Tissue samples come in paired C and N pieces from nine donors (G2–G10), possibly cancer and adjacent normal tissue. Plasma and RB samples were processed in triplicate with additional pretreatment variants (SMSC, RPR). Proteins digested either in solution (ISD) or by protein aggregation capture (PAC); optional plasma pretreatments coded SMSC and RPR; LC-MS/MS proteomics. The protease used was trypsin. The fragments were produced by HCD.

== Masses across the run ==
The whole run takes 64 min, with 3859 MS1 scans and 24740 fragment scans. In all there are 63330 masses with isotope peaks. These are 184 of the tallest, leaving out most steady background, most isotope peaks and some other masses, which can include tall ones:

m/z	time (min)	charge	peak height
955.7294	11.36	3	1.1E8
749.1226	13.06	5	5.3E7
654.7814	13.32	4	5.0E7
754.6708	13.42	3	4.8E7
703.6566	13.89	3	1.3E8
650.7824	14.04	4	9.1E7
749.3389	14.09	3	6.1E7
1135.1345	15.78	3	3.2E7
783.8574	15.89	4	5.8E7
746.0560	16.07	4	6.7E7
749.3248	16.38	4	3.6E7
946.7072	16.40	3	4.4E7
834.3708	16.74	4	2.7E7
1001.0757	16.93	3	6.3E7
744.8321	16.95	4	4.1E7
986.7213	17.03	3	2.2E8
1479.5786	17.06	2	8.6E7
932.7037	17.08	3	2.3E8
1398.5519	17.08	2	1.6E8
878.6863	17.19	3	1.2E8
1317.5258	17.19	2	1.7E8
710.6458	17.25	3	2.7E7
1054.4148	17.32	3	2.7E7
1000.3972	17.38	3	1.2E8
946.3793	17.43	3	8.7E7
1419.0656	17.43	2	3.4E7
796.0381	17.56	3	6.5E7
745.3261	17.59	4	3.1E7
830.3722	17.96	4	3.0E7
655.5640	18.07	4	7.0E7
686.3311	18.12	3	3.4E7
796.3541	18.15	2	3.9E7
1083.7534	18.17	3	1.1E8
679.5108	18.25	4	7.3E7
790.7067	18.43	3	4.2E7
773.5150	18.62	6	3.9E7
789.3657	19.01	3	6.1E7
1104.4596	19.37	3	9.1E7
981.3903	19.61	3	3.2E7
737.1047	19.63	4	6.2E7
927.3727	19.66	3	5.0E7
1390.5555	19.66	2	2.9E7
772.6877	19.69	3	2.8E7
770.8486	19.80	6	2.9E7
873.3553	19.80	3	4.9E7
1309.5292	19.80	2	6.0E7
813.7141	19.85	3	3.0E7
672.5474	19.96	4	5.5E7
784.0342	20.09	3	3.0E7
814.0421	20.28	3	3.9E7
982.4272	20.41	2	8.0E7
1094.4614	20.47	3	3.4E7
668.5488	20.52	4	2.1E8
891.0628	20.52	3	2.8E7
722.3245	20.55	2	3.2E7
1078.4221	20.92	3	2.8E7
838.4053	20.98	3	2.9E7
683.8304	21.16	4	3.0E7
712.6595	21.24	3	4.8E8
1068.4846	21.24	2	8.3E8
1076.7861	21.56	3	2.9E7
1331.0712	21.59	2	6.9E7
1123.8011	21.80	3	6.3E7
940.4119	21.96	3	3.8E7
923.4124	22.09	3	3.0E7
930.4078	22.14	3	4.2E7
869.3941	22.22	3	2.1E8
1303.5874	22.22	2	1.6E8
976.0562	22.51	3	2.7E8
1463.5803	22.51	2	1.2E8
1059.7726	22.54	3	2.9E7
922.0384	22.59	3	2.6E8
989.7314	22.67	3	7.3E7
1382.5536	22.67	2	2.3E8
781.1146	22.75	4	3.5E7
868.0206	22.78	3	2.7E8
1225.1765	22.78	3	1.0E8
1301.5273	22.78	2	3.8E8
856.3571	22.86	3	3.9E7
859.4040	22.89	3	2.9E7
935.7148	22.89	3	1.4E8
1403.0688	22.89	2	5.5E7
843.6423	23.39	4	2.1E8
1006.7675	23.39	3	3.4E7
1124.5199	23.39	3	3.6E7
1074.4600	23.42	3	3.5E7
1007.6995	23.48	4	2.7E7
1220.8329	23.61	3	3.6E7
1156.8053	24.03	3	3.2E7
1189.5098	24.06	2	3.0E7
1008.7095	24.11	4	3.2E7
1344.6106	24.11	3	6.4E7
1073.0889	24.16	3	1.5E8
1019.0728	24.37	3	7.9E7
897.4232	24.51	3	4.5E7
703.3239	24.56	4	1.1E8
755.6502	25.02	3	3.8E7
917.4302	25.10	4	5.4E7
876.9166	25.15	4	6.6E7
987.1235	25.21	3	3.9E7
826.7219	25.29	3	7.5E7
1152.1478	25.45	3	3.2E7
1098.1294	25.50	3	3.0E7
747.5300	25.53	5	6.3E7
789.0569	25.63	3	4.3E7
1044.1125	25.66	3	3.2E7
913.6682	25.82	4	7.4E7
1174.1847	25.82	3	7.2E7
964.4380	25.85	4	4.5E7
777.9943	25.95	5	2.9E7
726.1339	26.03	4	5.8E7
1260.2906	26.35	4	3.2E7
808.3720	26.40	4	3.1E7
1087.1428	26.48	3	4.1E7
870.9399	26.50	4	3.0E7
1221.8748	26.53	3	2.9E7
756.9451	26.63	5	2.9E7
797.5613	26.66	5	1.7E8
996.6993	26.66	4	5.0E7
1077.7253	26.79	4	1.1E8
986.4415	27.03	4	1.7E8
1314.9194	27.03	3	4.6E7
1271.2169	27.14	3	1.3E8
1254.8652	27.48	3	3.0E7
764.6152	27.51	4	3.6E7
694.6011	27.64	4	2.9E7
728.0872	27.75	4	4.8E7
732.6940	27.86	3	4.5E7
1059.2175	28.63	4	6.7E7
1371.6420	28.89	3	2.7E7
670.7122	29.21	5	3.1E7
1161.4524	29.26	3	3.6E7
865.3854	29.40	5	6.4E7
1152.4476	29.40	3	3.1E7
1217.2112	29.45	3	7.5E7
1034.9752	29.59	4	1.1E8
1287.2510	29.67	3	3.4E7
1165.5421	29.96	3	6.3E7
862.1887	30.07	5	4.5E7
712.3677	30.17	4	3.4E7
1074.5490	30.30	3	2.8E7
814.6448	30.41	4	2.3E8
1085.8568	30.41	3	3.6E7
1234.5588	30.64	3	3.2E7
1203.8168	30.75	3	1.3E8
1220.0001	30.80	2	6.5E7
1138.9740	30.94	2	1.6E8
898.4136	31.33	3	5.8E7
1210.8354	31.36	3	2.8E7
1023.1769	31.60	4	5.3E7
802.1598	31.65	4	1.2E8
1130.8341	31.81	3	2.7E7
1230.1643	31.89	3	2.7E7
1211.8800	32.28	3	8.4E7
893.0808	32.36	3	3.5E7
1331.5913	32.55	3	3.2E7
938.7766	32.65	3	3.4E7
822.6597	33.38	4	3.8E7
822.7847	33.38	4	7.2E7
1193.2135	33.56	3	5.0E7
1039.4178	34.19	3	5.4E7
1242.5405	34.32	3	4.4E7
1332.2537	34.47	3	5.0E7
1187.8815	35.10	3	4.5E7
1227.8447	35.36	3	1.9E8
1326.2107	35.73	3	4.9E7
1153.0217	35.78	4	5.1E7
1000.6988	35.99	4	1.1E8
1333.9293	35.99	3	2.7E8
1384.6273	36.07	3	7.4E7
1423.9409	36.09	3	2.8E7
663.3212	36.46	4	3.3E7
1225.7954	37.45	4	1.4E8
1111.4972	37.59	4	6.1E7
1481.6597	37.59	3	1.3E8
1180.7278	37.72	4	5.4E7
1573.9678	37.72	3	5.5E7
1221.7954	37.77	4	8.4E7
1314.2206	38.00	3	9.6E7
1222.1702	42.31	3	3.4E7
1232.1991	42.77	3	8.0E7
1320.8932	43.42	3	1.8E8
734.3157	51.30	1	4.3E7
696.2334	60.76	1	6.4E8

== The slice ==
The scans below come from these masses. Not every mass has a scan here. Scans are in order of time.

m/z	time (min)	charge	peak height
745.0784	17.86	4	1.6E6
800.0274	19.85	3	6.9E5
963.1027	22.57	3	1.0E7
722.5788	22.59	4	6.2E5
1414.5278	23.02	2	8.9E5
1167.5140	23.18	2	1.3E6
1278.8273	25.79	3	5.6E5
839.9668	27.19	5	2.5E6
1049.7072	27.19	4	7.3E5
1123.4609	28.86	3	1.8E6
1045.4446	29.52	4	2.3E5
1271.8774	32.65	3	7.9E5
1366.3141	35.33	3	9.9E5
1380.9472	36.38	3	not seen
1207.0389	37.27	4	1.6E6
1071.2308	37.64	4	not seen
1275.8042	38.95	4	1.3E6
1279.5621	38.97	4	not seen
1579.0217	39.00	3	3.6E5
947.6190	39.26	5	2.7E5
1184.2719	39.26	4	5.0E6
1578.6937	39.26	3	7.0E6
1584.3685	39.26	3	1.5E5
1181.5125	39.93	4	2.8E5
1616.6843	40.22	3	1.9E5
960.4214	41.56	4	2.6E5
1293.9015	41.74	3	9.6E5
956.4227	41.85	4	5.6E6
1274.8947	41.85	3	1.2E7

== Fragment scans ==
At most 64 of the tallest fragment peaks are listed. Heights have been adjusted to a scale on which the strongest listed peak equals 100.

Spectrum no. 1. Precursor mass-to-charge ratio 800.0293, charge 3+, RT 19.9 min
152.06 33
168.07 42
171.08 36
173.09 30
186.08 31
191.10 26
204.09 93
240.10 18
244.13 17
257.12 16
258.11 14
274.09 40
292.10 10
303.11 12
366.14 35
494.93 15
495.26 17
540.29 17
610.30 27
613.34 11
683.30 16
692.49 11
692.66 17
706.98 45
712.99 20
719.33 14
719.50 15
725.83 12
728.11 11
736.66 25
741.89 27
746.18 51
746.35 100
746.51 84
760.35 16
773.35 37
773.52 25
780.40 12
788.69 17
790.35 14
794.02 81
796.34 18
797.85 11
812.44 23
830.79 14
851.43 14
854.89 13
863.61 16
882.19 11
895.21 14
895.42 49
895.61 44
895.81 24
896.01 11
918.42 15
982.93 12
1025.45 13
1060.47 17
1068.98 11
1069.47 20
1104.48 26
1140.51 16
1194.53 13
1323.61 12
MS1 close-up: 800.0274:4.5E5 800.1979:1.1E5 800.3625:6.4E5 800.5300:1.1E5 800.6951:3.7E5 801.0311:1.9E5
Best hit: AAC[Carbamidomethyl]EQLHQQQQQQQEETAAAT (0.85)
Matched peaks:
794.02	parent-H2O^3+
173.09	y2-H2O
191.10	y2
1104.48	b19^2+
1069.47	b18^2+ isotope
244.13	y3-H2O
1060.47	b18-NH3^2+
918.42	b15^2+
1194.53	b10
982.93	b16^2+
725.83	b12^2+
303.11	b3
1068.98	b18^2+

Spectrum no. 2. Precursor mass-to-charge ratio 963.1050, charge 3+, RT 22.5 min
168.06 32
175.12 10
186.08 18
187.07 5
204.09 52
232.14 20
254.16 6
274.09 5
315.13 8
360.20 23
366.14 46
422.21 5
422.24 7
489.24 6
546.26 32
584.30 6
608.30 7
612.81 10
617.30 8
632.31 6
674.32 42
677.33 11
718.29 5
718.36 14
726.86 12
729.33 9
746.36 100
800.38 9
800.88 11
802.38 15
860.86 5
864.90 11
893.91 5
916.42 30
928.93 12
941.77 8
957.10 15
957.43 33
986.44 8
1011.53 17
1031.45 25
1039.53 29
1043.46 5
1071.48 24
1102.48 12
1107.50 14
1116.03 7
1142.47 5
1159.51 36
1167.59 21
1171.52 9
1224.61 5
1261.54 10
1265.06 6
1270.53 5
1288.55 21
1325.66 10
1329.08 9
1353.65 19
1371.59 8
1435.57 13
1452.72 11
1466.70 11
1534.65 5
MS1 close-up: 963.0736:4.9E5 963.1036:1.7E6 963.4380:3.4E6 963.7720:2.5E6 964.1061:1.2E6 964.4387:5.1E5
Best hit: RPQYSNPPVQGEVM[Oxidation]EGADNQGAGEQGR (0.99)
Matched peaks:
746.36	b6
674.32	y7
1159.51	y12
957.43	parent-NH3^3+
546.26	y5
916.42	y9
1039.53	b9
1031.45	y10
1071.48	y21^2+
360.20	y3
1288.55	y13
1167.59	b10
232.14	y2
1353.65	b12
1011.53	a9
802.38	y8
957.10	parent-H2O^3+
1107.50	b20^2+
718.36	a6
1435.57	y14
726.86	b13^2+
1102.48	y11
928.93	b17^2+
864.90	b15^2+
677.33	b12^2+
800.88	b14^2+ isotope
1452.72	b13
1325.66	a12
612.81	b11^2+
175.12	y1
1171.52	b22^2+
729.33	b6-NH3
800.38	b14^2+
617.30	y6
1371.59	y14-CH4SO
941.77	parent-CH4SO^3+
315.13	internal QGE
986.44	b18^2+
608.30	internal PPVQGE
422.24	internal PPVQ
632.31	b5
584.30	b10^2+
254.16	b2
489.24	y4
1224.61	b11
860.86	y17^2+
187.07	internal GE
718.29	y14^2+
422.21	b7^2+
1142.47	y12-NH3
1043.46	b19^2+
1270.53	y13-H2O
1534.65	y15

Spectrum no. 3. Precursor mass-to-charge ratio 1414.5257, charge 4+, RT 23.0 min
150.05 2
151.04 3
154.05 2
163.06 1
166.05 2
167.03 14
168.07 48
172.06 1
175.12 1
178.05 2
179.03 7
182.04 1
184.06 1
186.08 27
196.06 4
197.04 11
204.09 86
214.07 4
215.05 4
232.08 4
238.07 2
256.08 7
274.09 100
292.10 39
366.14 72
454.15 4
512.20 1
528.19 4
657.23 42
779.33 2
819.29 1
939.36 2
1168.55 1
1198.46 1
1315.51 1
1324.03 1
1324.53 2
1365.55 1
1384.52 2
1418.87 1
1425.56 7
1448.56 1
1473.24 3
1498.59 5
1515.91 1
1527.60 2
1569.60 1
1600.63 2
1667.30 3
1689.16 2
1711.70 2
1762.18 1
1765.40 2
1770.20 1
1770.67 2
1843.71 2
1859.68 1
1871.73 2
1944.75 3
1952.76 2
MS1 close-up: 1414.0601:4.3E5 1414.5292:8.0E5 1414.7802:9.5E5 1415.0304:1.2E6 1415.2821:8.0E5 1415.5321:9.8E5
Best hit: KEN[Glycan:HexNAc5Hex6Fuc1NeuAc3]SSEIC[Carbamidomethyl]SNNGEC[Carbamidomethyl]VC[Carbamidomethyl]GQC[Carbamidomethyl]VC[Carbamidomethyl]R with an M+1 precursor (0.90)
Matched peaks:
274.09	NeuAc-H2O oxonium
204.09	HexNAc oxonium
366.14	HexHexNAc oxonium
168.07	HexNAc-2H2O oxonium
657.23	HexHexNAcNeuAc oxonium
292.10	NeuAc oxonium
186.08	HexNAc-H2O oxonium
1425.56	Y1^2+
528.19	Hex2HexNAc oxonium
1324.53	Y0^2+ isotope
939.36	y7
1689.16	Y4^2+
779.33	y6
1384.52	y11
175.12	y1
1770.20	Y5^2+
1198.46	y9
512.20	HexHexNAcFuc oxonium
1859.68	y15
1324.03	Y0^2+

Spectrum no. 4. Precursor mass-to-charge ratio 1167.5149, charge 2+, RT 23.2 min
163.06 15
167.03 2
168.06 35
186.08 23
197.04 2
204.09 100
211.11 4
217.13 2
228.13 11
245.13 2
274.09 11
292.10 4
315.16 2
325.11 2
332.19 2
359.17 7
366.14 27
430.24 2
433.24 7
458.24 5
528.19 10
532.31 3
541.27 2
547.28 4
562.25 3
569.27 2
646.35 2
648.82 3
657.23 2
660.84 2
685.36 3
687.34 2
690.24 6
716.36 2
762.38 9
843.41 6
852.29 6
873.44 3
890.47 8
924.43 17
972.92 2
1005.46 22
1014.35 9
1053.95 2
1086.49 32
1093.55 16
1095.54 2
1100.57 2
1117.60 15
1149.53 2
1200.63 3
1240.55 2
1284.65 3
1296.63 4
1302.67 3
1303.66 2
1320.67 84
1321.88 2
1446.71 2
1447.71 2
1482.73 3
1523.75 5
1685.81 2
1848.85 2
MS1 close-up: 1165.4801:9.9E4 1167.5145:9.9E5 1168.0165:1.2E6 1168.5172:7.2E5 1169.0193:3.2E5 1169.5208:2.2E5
Best hit: VQPFNVTQGK, glycosylated (about 1216 Da of glycan, composition uncertain) (0.90)
Matched peaks:
204.09	HexNAc oxonium
1320.67	Y1
168.06	HexNAc-2H2O oxonium
366.14	HexHexNAc oxonium
186.08	HexNAc-H2O oxonium
1005.46	Y5^2+
924.43	Y4^2+
1117.60	Y0
228.13	b2
528.19	Hex2HexNAc oxonium
762.38	Y2^2+
890.47	y8
433.24	y4
359.17	internal PFN
843.41	Y3^2+
458.24	internal PFNV
1523.75	Y2
211.11	b2-NH3
873.44	y8-NH3
685.36	b6
532.31	y5
687.34	internal PFNVTQ
217.13	internal PF-CO
245.13	internal PF
646.35	y6
660.84	Y1^2+
569.27	b5-NH3
1685.81	Y3
315.16	y3-NH3
332.19	y3

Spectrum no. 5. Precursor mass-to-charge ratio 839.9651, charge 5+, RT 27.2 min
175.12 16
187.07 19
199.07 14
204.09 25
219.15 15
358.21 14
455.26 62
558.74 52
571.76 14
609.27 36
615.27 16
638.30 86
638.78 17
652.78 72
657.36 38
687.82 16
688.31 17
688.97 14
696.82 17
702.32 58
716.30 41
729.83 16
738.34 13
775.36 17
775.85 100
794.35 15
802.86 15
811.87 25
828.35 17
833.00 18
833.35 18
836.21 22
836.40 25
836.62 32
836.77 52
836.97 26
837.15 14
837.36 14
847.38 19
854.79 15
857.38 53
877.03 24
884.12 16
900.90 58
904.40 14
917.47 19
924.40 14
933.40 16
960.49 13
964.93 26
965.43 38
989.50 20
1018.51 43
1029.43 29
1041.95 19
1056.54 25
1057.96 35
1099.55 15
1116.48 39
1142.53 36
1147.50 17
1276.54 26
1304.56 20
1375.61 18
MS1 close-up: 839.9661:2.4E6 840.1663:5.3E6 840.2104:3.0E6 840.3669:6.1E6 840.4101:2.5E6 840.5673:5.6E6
Best hit: QPQENTTHVEEVTEAGDSEGEQSYFVSTPDEHPGGHDR (0.90)
Matched peaks:
775.85	y14^2+
638.30	y6
652.78	y12^2+
702.32	y13^2+
900.90	y16^2+
857.38	y15^2+
558.74	y10^2+
1116.48	y10
965.43	y17^2+ isotope
609.27	y11^2+
1057.96	y19^2+
964.93	y17^2+
1276.54	b11-NH3
811.87	b14^2+
1304.56	y12
847.38	b15^2+
187.07	internal EG
1375.61	b12-NH3
638.78	b11-NH3^2+
696.82	b12^2+
1147.50	b10-NH3
775.36	y7
688.31	b12-NH3^2+
933.40	b17^2+
175.12	y1
687.82	b12-H2O^2+
802.86	b14-H2O^2+
924.40	b17-H2O^2+
904.40	y8
738.34	b13-H2O^2+

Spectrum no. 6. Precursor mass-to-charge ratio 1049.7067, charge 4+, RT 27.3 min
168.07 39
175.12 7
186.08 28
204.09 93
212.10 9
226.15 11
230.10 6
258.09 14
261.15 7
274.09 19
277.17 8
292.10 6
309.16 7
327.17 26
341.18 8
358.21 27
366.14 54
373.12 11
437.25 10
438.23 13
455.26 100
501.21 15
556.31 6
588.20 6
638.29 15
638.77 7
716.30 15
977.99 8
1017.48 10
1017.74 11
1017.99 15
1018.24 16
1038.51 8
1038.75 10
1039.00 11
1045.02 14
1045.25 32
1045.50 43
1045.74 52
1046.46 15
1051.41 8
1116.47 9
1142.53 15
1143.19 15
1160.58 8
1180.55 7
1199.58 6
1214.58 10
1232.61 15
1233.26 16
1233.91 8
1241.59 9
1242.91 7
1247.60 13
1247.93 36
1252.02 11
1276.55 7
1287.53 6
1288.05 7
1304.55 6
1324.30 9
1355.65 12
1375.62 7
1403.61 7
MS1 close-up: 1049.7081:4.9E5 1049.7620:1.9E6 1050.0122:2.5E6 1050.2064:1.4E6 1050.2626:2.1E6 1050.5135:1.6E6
The same neutral mass as scan 5, at another charge and at about the same time. Recurring here: that scan's y1, y6, y10 and y12.
Best hit: QPQENTTHVEEVTEAGDSEGEQSYFVSTPDEHPGGHDR (0.60)
Matched peaks:
638.29	y6
501.21	y9-H2O^2+
1252.02	y23^2+
1017.48	b9-H2O
1116.47	y10
638.77	b11-NH3^2+
175.12	y1
1375.62	b12-NH3
1403.61	y13
1276.55	b11-NH3
1304.55	y12
1287.53	y24^2+

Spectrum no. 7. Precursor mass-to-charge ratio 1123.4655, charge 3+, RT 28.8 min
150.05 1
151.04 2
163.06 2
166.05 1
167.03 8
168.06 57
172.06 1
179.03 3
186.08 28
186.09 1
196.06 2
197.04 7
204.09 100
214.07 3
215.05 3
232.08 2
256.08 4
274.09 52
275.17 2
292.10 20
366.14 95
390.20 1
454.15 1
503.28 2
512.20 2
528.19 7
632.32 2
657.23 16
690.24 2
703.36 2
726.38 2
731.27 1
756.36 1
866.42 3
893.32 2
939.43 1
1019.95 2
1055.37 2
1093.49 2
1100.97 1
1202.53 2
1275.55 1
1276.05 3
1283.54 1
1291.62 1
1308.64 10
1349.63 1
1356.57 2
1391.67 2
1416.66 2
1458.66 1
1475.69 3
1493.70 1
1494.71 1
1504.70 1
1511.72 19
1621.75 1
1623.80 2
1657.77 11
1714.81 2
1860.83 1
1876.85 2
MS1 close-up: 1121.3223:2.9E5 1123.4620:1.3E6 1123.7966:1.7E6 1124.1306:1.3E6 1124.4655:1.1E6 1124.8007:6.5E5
Best hit: N[Glycan:HexNAc4Hex5Fuc1NeuAc1]ASGIYAEIDGAK (0.90)
Matched peaks:
204.09	HexNAc oxonium
366.14	HexHexNAc oxonium
168.06	HexNAc-2H2O oxonium
274.09	NeuAc-H2O oxonium
186.08	HexNAc-H2O oxonium
292.10	NeuAc oxonium
1511.72	Y1
657.23	HexHexNAcNeuAc oxonium
1657.77	Y1+Fuc
1308.64	Y0
528.19	Hex2HexNAc oxonium
866.42	y8
512.20	HexHexNAcFuc oxonium
703.36	y7
275.17	y3
1876.85	Y3
1714.81	Y2
1019.95	Y4^2+
503.28	y5
632.32	y6
390.20	y4
756.36	Y1^2+
1100.97	Y5^2+
186.09	b2

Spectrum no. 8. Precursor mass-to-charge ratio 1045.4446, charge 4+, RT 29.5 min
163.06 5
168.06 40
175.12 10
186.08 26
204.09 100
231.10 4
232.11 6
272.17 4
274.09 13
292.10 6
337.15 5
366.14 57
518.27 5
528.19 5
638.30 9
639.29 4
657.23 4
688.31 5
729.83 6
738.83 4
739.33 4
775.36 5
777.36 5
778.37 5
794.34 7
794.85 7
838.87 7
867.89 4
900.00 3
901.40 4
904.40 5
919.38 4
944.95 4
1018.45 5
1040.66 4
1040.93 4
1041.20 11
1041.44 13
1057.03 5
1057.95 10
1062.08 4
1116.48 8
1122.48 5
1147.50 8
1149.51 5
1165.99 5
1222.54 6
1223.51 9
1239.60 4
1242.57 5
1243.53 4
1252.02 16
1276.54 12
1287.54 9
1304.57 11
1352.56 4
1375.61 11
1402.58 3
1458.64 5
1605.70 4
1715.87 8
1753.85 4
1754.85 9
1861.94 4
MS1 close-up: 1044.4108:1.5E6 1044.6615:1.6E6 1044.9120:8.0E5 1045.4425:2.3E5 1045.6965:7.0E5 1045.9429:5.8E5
Compared with scan 5, the neutral mass is about 17.04 Da lighter. The peaks in common include that scan's y1, y6, y7, y8, y10, y12 and y19^2+. Moved by the same mass, divided by the ion's charge: scan 5's b12^2+ to 688.31, b15^2+ to 838.87.
Best hit: [Gln->pyro-Glu]-QPQENTTHVEEVTEAGDSEGEQSYFVSTPDEHPGGHDR (0.99)
Matched peaks:
1252.02	y23^2+
1276.54	b11
1375.61	b12
1304.57	y12
1057.95	y19^2+
175.12	y1
638.30	y6
1287.54	y24^2+
1223.51	y22^2+
1147.50	b10
1116.48	y10
794.85	b14-NH3^2+
838.87	b15^2+
794.34	b14-H2O^2+
729.83	b13-H2O^2+
1018.45	b9
1165.99	y21^2+
688.31	b12^2+
904.40	y8
337.15	b3
775.36	y7
1458.64	b13-H2O
1122.48	y20^2+
739.33	b13^2+ isotope
1040.93	parent-H2O^4+
919.38	b8
738.83	b13^2+
1605.70	b14
1402.58	y26^2+

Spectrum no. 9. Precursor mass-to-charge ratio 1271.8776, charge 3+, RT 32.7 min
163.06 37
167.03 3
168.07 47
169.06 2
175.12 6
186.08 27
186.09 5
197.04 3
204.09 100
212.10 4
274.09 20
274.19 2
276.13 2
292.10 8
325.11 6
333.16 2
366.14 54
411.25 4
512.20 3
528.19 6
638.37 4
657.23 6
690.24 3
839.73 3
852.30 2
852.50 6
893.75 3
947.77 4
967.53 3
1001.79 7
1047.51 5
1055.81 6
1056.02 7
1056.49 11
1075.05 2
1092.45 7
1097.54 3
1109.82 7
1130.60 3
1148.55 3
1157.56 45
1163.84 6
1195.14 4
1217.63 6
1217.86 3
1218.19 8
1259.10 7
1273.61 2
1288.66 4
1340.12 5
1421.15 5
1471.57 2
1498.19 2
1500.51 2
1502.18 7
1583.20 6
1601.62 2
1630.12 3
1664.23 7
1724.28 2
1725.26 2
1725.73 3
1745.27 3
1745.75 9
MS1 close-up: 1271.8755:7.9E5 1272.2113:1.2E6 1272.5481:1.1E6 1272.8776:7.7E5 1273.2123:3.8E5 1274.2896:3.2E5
Best hit: GQFQTFNASYDTINLHVR plus an N-glycan near 1703 Da; its composition is open (0.90)
Matched peaks:
204.09	HexNAc oxonium
366.14	HexHexNAc oxonium
168.07	HexNAc-2H2O oxonium
1157.56	Y1^2+
186.08	HexNAc-H2O oxonium
1502.18	Y5^2+
1056.02	Y0^2+
1259.10	Y2^2+
1001.79	Y5^3+
1217.63	y10
175.12	y1
852.50	y7
528.19	Hex2HexNAc oxonium
186.09	b2
1421.15	Y4^2+
1340.12	Y3^2+
1288.66	y11
411.25	y3
638.37	y5
947.77	Y4^3+
967.53	y8
893.75	Y3^3+
1130.60	y9
839.73	Y2^3+
333.16	b3
274.19	y2
169.06	b2-NH3
276.13	internal QF

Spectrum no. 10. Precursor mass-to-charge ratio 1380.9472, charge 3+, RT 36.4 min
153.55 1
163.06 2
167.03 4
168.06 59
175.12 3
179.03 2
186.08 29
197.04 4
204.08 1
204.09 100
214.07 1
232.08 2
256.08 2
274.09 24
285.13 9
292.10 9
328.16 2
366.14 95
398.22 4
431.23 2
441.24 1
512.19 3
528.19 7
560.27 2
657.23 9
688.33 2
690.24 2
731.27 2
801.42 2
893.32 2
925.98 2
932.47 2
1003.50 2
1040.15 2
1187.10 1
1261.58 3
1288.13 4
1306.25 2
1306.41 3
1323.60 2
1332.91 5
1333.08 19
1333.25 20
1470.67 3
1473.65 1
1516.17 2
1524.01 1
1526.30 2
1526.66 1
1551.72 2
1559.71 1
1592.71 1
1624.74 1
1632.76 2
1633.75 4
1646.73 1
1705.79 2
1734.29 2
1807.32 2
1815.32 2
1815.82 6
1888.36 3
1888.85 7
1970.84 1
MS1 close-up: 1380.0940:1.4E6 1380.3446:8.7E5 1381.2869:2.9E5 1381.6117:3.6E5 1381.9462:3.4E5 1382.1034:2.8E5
Best hit: AQQLLANSTALEEAMLQEQQR plus an N-glycan near 1769 Da; its composition is open (0.90)
Matched peaks:
204.09	HexNAc oxonium
366.14	HexHexNAc oxonium
168.06	HexNAc-2H2O oxonium
186.08	HexNAc-H2O oxonium
528.19	Hex2HexNAc oxonium
1633.75	y14
1288.13	Y1^2+
512.19	HexHexNAcFuc oxonium
175.12	y1
1261.58	y10
688.33	y5
1551.72	Y4^2+
932.47	y7
560.27	y4
801.42	y6
1003.50	y8
1632.76	Y5^2+
328.16	b3
431.23	y3
441.24	b4

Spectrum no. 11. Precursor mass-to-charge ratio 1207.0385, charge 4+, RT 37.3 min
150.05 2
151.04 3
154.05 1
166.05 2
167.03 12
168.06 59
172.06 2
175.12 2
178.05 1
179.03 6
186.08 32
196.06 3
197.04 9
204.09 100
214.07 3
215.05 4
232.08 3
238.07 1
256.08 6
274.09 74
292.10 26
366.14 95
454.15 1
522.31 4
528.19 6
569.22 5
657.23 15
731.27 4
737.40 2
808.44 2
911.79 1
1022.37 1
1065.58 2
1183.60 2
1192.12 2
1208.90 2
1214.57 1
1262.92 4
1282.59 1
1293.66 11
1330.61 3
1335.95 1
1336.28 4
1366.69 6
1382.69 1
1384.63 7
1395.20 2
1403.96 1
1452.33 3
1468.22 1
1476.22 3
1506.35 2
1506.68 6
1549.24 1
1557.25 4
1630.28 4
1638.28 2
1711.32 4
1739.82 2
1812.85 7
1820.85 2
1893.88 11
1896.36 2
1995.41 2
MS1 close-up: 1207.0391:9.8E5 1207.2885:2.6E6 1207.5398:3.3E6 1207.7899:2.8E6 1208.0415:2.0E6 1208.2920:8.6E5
Best hit: LGLSFNSISAVDNGSLANTPHLR with an N-glycan of about 2442 Da, composition not settled (0.90)
Matched peaks:
204.09	HexNAc oxonium
366.14	HexHexNAc oxonium
168.06	HexNAc-2H2O oxonium
186.08	HexNAc-H2O oxonium
1293.66	Y1^2+
1366.69	Y1+Fuc^2+
528.19	Hex2HexNAc oxonium
522.31	y4
1557.25	Y4^2+
1476.22	Y3^2+
1395.20	Y2^2+
1638.28	Y5^2+
808.44	y7
1192.12	Y0^2+
175.12	y1
737.40	y6
1065.58	y10
1468.22	Y2+Fuc^2+

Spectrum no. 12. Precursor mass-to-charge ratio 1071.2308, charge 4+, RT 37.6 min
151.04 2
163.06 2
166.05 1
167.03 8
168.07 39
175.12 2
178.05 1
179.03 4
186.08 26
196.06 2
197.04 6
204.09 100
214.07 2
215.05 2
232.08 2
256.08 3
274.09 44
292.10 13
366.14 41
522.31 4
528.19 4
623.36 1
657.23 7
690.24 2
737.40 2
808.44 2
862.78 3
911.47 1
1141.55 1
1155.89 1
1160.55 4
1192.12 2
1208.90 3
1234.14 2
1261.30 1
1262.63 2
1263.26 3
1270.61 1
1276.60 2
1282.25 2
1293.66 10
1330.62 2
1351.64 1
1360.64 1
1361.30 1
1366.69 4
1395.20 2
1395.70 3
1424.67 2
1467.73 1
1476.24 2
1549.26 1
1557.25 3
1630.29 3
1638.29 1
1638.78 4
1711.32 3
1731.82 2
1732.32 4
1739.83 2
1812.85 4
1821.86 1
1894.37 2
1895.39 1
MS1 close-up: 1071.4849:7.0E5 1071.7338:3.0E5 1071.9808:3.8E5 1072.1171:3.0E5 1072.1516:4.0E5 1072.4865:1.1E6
Best hit: LGLSFNSISAVDN[Glycan:HexNAc4Hex4Fuc1NeuAc1]GSLANTPHLR with an M+1 precursor (0.90)
Matched peaks:
204.09	HexNAc oxonium
274.09	NeuAc-H2O oxonium
366.14	HexHexNAc oxonium
168.07	HexNAc-2H2O oxonium
186.08	HexNAc-H2O oxonium
292.10	NeuAc oxonium
1293.66	Y1^2+
657.23	HexHexNAcNeuAc oxonium
522.31	y4
528.19	Hex2HexNAc oxonium
1366.69	Y1+Fuc^2+
1638.78	Y5^2+ isotope
862.78	Y1^3+
1395.70	Y2^2+ isotope
1557.25	Y4^2+
175.12	y1
808.44	y7
1476.24	Y3^2+
1192.12	Y0^2+
737.40	y6
1395.20	Y2^2+
623.36	y5
1638.29	Y5^2+
911.47	Y1+Fuc^3+

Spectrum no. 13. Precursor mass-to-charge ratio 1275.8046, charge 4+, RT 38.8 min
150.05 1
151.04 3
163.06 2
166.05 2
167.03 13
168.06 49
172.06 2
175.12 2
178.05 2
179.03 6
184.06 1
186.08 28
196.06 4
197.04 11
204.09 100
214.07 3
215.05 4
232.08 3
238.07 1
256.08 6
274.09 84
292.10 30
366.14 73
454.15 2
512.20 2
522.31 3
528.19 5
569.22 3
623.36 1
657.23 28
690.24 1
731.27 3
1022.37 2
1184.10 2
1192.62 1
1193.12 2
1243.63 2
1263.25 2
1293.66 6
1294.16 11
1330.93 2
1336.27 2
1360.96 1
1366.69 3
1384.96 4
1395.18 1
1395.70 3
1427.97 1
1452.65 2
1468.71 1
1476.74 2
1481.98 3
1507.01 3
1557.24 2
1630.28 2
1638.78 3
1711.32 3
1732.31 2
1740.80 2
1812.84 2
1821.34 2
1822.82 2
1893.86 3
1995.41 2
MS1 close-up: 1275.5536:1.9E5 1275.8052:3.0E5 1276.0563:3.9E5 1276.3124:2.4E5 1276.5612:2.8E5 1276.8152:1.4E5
Best hit: none found

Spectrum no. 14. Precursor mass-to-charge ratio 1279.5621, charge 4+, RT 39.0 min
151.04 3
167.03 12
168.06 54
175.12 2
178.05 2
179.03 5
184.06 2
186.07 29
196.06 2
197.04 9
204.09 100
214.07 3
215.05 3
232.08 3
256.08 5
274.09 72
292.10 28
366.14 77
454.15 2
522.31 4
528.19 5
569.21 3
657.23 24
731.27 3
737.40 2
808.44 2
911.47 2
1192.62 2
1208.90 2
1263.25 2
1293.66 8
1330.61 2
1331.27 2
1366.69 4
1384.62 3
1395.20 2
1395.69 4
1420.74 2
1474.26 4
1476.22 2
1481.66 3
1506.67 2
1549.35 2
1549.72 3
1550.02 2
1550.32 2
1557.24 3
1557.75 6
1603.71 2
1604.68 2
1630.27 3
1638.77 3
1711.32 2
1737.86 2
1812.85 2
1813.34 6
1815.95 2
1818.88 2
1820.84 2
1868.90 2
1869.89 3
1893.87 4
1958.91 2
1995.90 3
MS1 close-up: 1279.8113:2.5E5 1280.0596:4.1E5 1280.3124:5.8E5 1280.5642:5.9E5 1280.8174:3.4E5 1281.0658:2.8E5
Best hit: none found

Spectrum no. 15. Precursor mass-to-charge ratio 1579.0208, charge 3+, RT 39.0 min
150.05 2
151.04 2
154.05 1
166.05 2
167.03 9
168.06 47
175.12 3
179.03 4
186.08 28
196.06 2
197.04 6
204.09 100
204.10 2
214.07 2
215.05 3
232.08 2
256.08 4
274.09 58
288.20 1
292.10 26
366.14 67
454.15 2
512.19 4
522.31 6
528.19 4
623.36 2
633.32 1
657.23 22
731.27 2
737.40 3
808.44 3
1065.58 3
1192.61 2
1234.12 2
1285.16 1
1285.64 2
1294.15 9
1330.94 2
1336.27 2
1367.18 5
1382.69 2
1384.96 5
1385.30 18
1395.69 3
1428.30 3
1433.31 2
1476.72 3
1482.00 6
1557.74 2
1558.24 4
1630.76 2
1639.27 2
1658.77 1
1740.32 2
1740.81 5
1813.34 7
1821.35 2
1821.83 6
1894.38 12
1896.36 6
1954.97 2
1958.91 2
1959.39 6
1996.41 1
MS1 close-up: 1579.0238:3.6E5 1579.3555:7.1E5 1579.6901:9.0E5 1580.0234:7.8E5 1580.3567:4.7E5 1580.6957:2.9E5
Best hit: no peptide assigned

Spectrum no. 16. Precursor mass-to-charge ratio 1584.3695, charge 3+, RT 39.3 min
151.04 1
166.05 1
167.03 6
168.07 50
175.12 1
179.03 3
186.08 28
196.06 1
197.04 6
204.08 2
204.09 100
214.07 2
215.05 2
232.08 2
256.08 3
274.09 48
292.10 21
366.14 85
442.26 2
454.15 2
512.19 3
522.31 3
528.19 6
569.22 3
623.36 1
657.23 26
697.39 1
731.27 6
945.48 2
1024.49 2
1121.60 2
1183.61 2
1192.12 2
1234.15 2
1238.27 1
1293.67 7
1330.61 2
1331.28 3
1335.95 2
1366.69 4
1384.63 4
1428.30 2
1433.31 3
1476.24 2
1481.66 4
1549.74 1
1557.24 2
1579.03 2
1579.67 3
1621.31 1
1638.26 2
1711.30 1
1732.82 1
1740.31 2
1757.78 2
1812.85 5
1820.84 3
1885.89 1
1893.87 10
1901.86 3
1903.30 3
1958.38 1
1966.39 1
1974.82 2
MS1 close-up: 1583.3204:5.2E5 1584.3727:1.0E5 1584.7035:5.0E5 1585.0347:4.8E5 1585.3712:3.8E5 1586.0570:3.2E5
Best hit: not identified

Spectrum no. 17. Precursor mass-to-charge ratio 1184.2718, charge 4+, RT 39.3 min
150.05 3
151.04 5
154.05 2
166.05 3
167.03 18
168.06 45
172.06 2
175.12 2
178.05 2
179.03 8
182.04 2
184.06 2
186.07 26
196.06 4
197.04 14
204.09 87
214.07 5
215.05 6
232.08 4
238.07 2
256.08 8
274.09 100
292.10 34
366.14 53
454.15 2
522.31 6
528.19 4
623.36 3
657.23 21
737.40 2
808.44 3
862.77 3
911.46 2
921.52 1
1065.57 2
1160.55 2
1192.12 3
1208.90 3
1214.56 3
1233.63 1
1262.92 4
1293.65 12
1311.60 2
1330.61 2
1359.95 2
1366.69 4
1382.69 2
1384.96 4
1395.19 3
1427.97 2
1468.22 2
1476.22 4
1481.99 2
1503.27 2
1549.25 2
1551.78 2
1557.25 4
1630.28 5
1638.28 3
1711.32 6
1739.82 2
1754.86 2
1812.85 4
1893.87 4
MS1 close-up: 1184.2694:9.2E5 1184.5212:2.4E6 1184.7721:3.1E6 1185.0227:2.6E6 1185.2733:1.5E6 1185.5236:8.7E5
Best hit: LGLSFNSISAVDN[Glycan:HexNAc4Hex5Fuc1NeuAc2]GSLANTPHLR (0.90)
Matched peaks:
274.09	NeuAc-H2O oxonium
204.09	HexNAc oxonium
366.14	HexHexNAc oxonium
168.06	HexNAc-2H2O oxonium
292.10	NeuAc oxonium
186.07	HexNAc-H2O oxonium
657.23	HexHexNAcNeuAc oxonium
1293.65	Y1^2+
522.31	y4
1557.25	Y4^2+
1366.69	Y1+Fuc^2+
528.19	Hex2HexNAc oxonium
1476.22	Y3^2+
1638.28	Y5^2+
808.44	y7
1395.19	Y2^2+
862.77	Y1^3+
623.36	y5
1192.12	Y0^2+
1065.57	y10
911.46	Y1+Fuc^3+
175.12	y1
737.40	y6
1468.22	Y2+Fuc^2+
1551.78	y15
921.52	y8

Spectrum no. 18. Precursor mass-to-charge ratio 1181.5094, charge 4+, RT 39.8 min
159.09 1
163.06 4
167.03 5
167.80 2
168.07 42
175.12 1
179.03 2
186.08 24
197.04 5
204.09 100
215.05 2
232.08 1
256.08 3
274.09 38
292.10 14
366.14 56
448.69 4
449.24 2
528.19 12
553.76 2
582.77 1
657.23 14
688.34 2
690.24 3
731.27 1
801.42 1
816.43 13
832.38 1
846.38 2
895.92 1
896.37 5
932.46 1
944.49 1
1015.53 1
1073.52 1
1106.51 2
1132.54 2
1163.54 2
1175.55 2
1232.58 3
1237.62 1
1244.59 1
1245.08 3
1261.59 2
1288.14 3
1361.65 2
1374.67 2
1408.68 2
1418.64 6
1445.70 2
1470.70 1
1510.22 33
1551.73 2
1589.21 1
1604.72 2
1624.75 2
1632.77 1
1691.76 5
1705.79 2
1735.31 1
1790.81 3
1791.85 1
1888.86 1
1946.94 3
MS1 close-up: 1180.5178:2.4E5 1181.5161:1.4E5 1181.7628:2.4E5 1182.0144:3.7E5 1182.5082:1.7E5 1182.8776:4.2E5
Best hit: AQQLLAN[Glycan:HexNAc4Hex5Fuc1NeuAc2]STALEEAMLQEQQR (0.90)
Matched peaks:
204.09	HexNAc oxonium
366.14	HexHexNAc oxonium
168.07	HexNAc-2H2O oxonium
274.09	NeuAc-H2O oxonium
186.08	HexNAc-H2O oxonium
292.10	NeuAc oxonium
657.23	HexHexNAcNeuAc oxonium
528.19	Hex2HexNAc oxonium
1288.14	Y1^2+
1551.73	Y4^2+
1132.54	y9
1445.70	y12
688.34	y5
1261.59	y10
1374.67	y11
1632.77	Y5^2+
175.12	y1
801.42	y6
1470.70	Y3^2+
932.46	y7

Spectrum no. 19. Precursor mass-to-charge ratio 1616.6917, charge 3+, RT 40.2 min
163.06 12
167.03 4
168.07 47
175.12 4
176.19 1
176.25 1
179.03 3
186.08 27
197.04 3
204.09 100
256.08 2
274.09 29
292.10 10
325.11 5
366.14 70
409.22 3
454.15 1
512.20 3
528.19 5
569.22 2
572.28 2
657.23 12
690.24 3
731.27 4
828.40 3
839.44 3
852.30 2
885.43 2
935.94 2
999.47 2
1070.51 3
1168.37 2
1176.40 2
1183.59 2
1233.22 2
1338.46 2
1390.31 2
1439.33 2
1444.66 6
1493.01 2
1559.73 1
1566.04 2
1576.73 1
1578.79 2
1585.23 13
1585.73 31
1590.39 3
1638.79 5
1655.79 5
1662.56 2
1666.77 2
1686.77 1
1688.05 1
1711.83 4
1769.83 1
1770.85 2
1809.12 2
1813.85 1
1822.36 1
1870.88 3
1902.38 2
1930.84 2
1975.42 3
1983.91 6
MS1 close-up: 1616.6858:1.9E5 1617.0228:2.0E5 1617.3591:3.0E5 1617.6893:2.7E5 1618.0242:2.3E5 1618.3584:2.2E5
Best hit: ENM[Oxidation]TFGSTLVTNPNGGFLAC[Carbamidomethyl]GPLYAYR carrying about 1882 Da of N-glycan of unsettled composition (0.90)
Matched peaks:
204.09	HexNAc oxonium
366.14	HexHexNAc oxonium
168.07	HexNAc-2H2O oxonium
1585.73	Y1^2+ isotope
274.09	NeuAc-H2O oxonium
186.08	HexNAc-H2O oxonium
1585.23	Y1^2+
657.23	HexHexNAcNeuAc oxonium
292.10	NeuAc oxonium
528.19	Hex2HexNAc oxonium
1655.79	y15
175.12	y1
1870.88	y17
1070.51	y9
512.20	HexHexNAcFuc oxonium
828.40	y15^2+
409.22	y3
839.44	y7
999.47	y8
572.28	y4
1770.85	y16 isotope
885.43	y16^2+
1183.59	y10
935.94	y17^2+
1686.77	Y2^2+
1769.83	y16

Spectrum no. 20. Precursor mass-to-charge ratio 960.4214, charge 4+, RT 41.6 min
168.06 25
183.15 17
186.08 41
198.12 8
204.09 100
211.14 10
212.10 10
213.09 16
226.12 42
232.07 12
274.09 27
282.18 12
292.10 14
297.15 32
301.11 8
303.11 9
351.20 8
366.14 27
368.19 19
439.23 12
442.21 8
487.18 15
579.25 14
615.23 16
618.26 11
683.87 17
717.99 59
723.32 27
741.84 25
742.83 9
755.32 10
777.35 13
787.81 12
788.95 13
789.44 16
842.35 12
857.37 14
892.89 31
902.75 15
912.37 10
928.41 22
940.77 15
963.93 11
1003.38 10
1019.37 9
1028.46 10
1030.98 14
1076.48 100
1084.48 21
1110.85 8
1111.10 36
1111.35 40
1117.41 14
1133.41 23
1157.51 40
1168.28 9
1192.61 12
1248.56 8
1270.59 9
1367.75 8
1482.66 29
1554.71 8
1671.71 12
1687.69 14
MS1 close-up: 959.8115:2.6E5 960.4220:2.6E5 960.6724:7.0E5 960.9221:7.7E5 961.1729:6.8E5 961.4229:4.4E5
Best hit: unidentified

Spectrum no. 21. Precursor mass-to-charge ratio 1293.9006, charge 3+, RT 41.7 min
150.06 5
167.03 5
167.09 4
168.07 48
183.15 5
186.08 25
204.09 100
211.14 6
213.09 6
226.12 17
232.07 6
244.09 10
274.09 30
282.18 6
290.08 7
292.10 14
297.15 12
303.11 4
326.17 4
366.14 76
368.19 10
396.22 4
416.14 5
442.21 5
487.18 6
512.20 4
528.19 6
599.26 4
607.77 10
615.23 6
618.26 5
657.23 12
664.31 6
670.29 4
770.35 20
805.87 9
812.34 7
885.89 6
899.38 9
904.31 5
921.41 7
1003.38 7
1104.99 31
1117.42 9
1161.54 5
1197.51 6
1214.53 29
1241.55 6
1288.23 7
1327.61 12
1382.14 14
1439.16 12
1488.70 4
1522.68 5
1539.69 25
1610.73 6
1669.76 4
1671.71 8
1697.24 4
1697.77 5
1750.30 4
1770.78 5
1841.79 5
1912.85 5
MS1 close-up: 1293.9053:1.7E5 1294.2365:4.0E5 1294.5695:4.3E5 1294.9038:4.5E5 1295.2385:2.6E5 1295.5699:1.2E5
Best hit: GDQDAGAC[Carbamidomethyl]EVNPLAC[Carbamidomethyl]LPQAAAC[Carbamidomethyl]APDLPAFSH[Carbamidomethyl]GGFSHN (0.55); else GDQDAGAC[Carbamidomethyl]EVNPLAC[Carbamidomethyl]LPQAAAC[Carbamidomethyl]APDLPAFSHGGFSH[Carbamidomethyl]N (0.20)
The peaks do not settle the modification site.
Matched peaks under the best match:
1104.99	y21^2+
1214.53	y11
1539.69	y14
770.35	y14^2+
226.12	internal PQ
1382.14	y26^2+
297.15	internal PQA
1327.61	y12
1439.16	y27^2+
607.77	y11^2+
368.19	internal PQAA
244.09	internal DQ
1117.42	b11
899.38	y8
805.87	y15^2+
1671.71	b16
812.34	y7
1288.23	parent-NH3^3+
921.41	y17^2+
1003.38	b10
290.08	internal C[Carbamidomethyl]E
664.31	y12^2+
615.23	b7
232.07	internal AC[Carbamidomethyl]
1610.73	y15
885.89	y16^2+
213.09	internal PD
487.18	b5
211.14	internal PL
1197.51	y11-NH3
282.18	internal PLA
1241.55	y23^2+
1841.79	y17
416.14	b4
442.21	internal PLAC[Carbamidomethyl]
618.26	y6
1522.68	y14-NH3
183.15	internal PL-CO
1161.54	y22^2+
1770.78	y16
904.31	b9
1912.85	y18
1488.70	y28^2+
303.11	internal AAC[Carbamidomethyl]
1697.24	y32^2+
599.26	y11-NH3^2+
396.22	internal NPLA
326.17	internal PDL

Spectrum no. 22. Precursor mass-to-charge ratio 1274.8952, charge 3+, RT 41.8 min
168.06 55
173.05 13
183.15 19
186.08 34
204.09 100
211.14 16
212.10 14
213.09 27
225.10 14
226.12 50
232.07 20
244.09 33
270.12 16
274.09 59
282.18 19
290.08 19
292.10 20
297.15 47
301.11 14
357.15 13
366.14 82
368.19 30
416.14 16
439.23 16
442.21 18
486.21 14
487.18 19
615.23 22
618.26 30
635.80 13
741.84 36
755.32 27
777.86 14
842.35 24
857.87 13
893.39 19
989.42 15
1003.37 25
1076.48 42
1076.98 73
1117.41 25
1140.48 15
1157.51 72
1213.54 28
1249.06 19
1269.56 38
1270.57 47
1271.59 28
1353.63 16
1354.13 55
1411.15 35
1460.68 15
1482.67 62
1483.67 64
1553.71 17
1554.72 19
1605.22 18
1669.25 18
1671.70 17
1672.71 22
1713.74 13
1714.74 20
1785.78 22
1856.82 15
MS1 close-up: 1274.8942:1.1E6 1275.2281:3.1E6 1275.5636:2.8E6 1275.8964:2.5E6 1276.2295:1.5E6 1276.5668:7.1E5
Best hit: GDQDAGAC[Carbamidomethyl]EVNPLAC[Carbamidomethyl]LPQAAAC[Carbamidomethyl]APDLPAFSHGGFSHN (0.99)
Matched peaks:
1076.98	y21^2+ isotope
1157.51	y11
1483.67	y14 isotope
1482.67	y14
297.15	internal PQA
1076.48	y21^2+
741.84	y14^2+
244.09	internal DAG
368.19	internal PQAA
618.26	y6
755.32	y7
1003.37	b10
1117.41	b11
842.35	y8
1672.71	b16 isotope
615.23	b7
1714.74	y16 isotope
487.18	b5
1554.72	y15 isotope
282.18	internal PLA
442.21	internal PLAC[Carbamidomethyl]
1671.70	b16
1553.71	y15
270.12	y2
1353.63	y26^2+
439.23	internal PQAAA
416.14	b4
989.42	y9
1140.48	y11-NH3
486.21	y4-H2O
301.11	b3
1713.74	y16
173.05	b2
357.15	y3
635.80	y12^2+

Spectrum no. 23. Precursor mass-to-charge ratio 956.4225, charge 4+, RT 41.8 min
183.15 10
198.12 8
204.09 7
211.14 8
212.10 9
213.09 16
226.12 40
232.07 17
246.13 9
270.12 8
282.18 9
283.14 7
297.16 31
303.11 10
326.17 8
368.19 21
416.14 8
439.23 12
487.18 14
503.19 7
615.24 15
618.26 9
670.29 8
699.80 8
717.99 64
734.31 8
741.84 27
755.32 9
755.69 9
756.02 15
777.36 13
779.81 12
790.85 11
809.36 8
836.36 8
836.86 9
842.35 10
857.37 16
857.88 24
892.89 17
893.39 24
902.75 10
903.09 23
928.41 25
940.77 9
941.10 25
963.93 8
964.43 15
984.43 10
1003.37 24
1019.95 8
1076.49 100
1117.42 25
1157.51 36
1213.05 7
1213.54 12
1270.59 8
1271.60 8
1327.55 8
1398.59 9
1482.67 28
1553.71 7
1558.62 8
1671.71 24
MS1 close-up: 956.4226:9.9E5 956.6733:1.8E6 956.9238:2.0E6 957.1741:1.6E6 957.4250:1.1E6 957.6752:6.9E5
Same neutral mass as scan 22, at another charge and at about the same time. Recurring here: scan 22's y6, y7, y8, y11, y14, y14^2+, y15 and y21^2+.
Best hit: GDQDAGAC[Carbamidomethyl]EVNPLAC[Carbamidomethyl]LPQAAAC[Carbamidomethyl]APDLPAFSHGGFSHN (0.99)
Matched peaks:
1076.49	y21^2+
717.99	y21^3+
226.12	internal PQ
1157.51	y11
297.16	internal PQA
1482.67	y14
741.84	y14^2+
941.10	y27^3+ isotope
1117.42	b11
928.41	y18^2+
857.88	y16^2+ isotope
1003.37	b10
893.39	y17^2+ isotope
1671.71	b16
903.09	y26^3+ isotope
368.19	internal PQAA
232.07	internal AC[Carbamidomethyl]
892.89	y17^2+
857.37	y16^2+
213.09	internal PD
615.24	b7
756.02	y22^3+ isotope
964.43	y19^2+ isotope
487.18	b5
777.36	y15^2+
439.23	internal PQAAA
1213.54	y23^2+ isotope
902.75	y26^3+
303.11	internal AAC[Carbamidomethyl]
842.35	y8
183.15	internal PL-CO
618.26	y6
212.10	internal NP
755.32	y7
940.77	y27^3+
1398.59	b14
755.69	y22^3+
282.18	internal PLA
1558.62	b15
198.12	internal PQ-CO
416.14	b4
1327.55	b13
963.93	y19^2+
270.12	y2
1271.60	y12 isotope
1270.59	y12
326.17	internal PDL
211.14	internal PL
503.19	internal C[Carbamidomethyl]EVN
1553.71	y15
1213.05	y23^2+

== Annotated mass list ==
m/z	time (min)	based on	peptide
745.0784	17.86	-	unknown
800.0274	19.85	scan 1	AAC[Carbamidomethyl]EQLHQQQQQQQEETAAAT
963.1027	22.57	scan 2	RPQYSNPPVQGEVM[Oxidation]EGADNQGAGEQGR
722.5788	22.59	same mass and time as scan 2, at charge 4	RPQYSNPPVQGEVM[Oxidation]EGADNQGAGEQGR
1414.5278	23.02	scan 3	KEN[Glycan:HexNAc5Hex6Fuc1NeuAc3]SSEIC[Carbamidomethyl]SNNGEC[Carbamidomethyl]VC[Carbamidomethyl]GQC[Carbamidomethyl]VC[Carbamidomethyl]R with an M+1 precursor
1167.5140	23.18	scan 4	VQPFNVTQGK, glycosylated (about 1216 Da of glycan, composition uncertain)
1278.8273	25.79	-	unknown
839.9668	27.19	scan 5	QPQENTTHVEEVTEAGDSEGEQSYFVSTPDEHPGGHDR
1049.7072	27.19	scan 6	QPQENTTHVEEVTEAGDSEGEQSYFVSTPDEHPGGHDR (uncertain)
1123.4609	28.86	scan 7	N[Glycan:HexNAc4Hex5Fuc1NeuAc1]ASGIYAEIDGAK
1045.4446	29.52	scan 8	[Gln->pyro-Glu]-QPQENTTHVEEVTEAGDSEGEQSYFVSTPDEHPGGHDR
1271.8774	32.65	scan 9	GQFQTFNASYDTINLHVR, glycosylated (about 1703 Da of glycan, composition uncertain)
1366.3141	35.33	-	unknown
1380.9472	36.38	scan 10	AQQLLANSTALEEAMLQEQQR carrying about 1769 Da of N-glycan of unsettled composition
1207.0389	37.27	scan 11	LGLSFNSISAVDNGSLANTPHLR, glycosylated (about 2442 Da of glycan, composition uncertain)
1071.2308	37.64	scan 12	LGLSFNSISAVDN[Glycan:HexNAc4Hex4Fuc1NeuAc1]GSLANTPHLR with an M+1 precursor
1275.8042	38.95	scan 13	unknown
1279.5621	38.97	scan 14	unknown
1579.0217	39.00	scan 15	unknown
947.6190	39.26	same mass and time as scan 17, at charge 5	LGLSFNSISAVDN[Glycan:HexNAc4Hex5Fuc1NeuAc2]GSLANTPHLR
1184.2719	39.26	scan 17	LGLSFNSISAVDN[Glycan:HexNAc4Hex5Fuc1NeuAc2]GSLANTPHLR
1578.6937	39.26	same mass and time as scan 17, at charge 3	LGLSFNSISAVDN[Glycan:HexNAc4Hex5Fuc1NeuAc2]GSLANTPHLR
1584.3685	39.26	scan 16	unknown
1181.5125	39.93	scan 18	AQQLLAN[Glycan:HexNAc4Hex5Fuc1NeuAc2]STALEEAMLQEQQR
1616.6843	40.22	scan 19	ENM[Oxidation]TFGSTLVTNPNGGFLAC[Carbamidomethyl]GPLYAYR, glycosylated (about 1882 Da of glycan, composition uncertain)
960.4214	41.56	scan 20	unknown
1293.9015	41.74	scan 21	GDQDAGAC[Carbamidomethyl]EVNPLAC[Carbamidomethyl]LPQAAAC[Carbamidomethyl]APDLPAFSH[Carbamidomethyl]GGFSHN (uncertain)
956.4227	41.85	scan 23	GDQDAGAC[Carbamidomethyl]EVNPLAC[Carbamidomethyl]LPQAAAC[Carbamidomethyl]APDLPAFSHGGFSHN
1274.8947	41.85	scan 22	GDQDAGAC[Carbamidomethyl]EVNPLAC[Carbamidomethyl]LPQAAAC[Carbamidomethyl]APDLPAFSHGGFSHN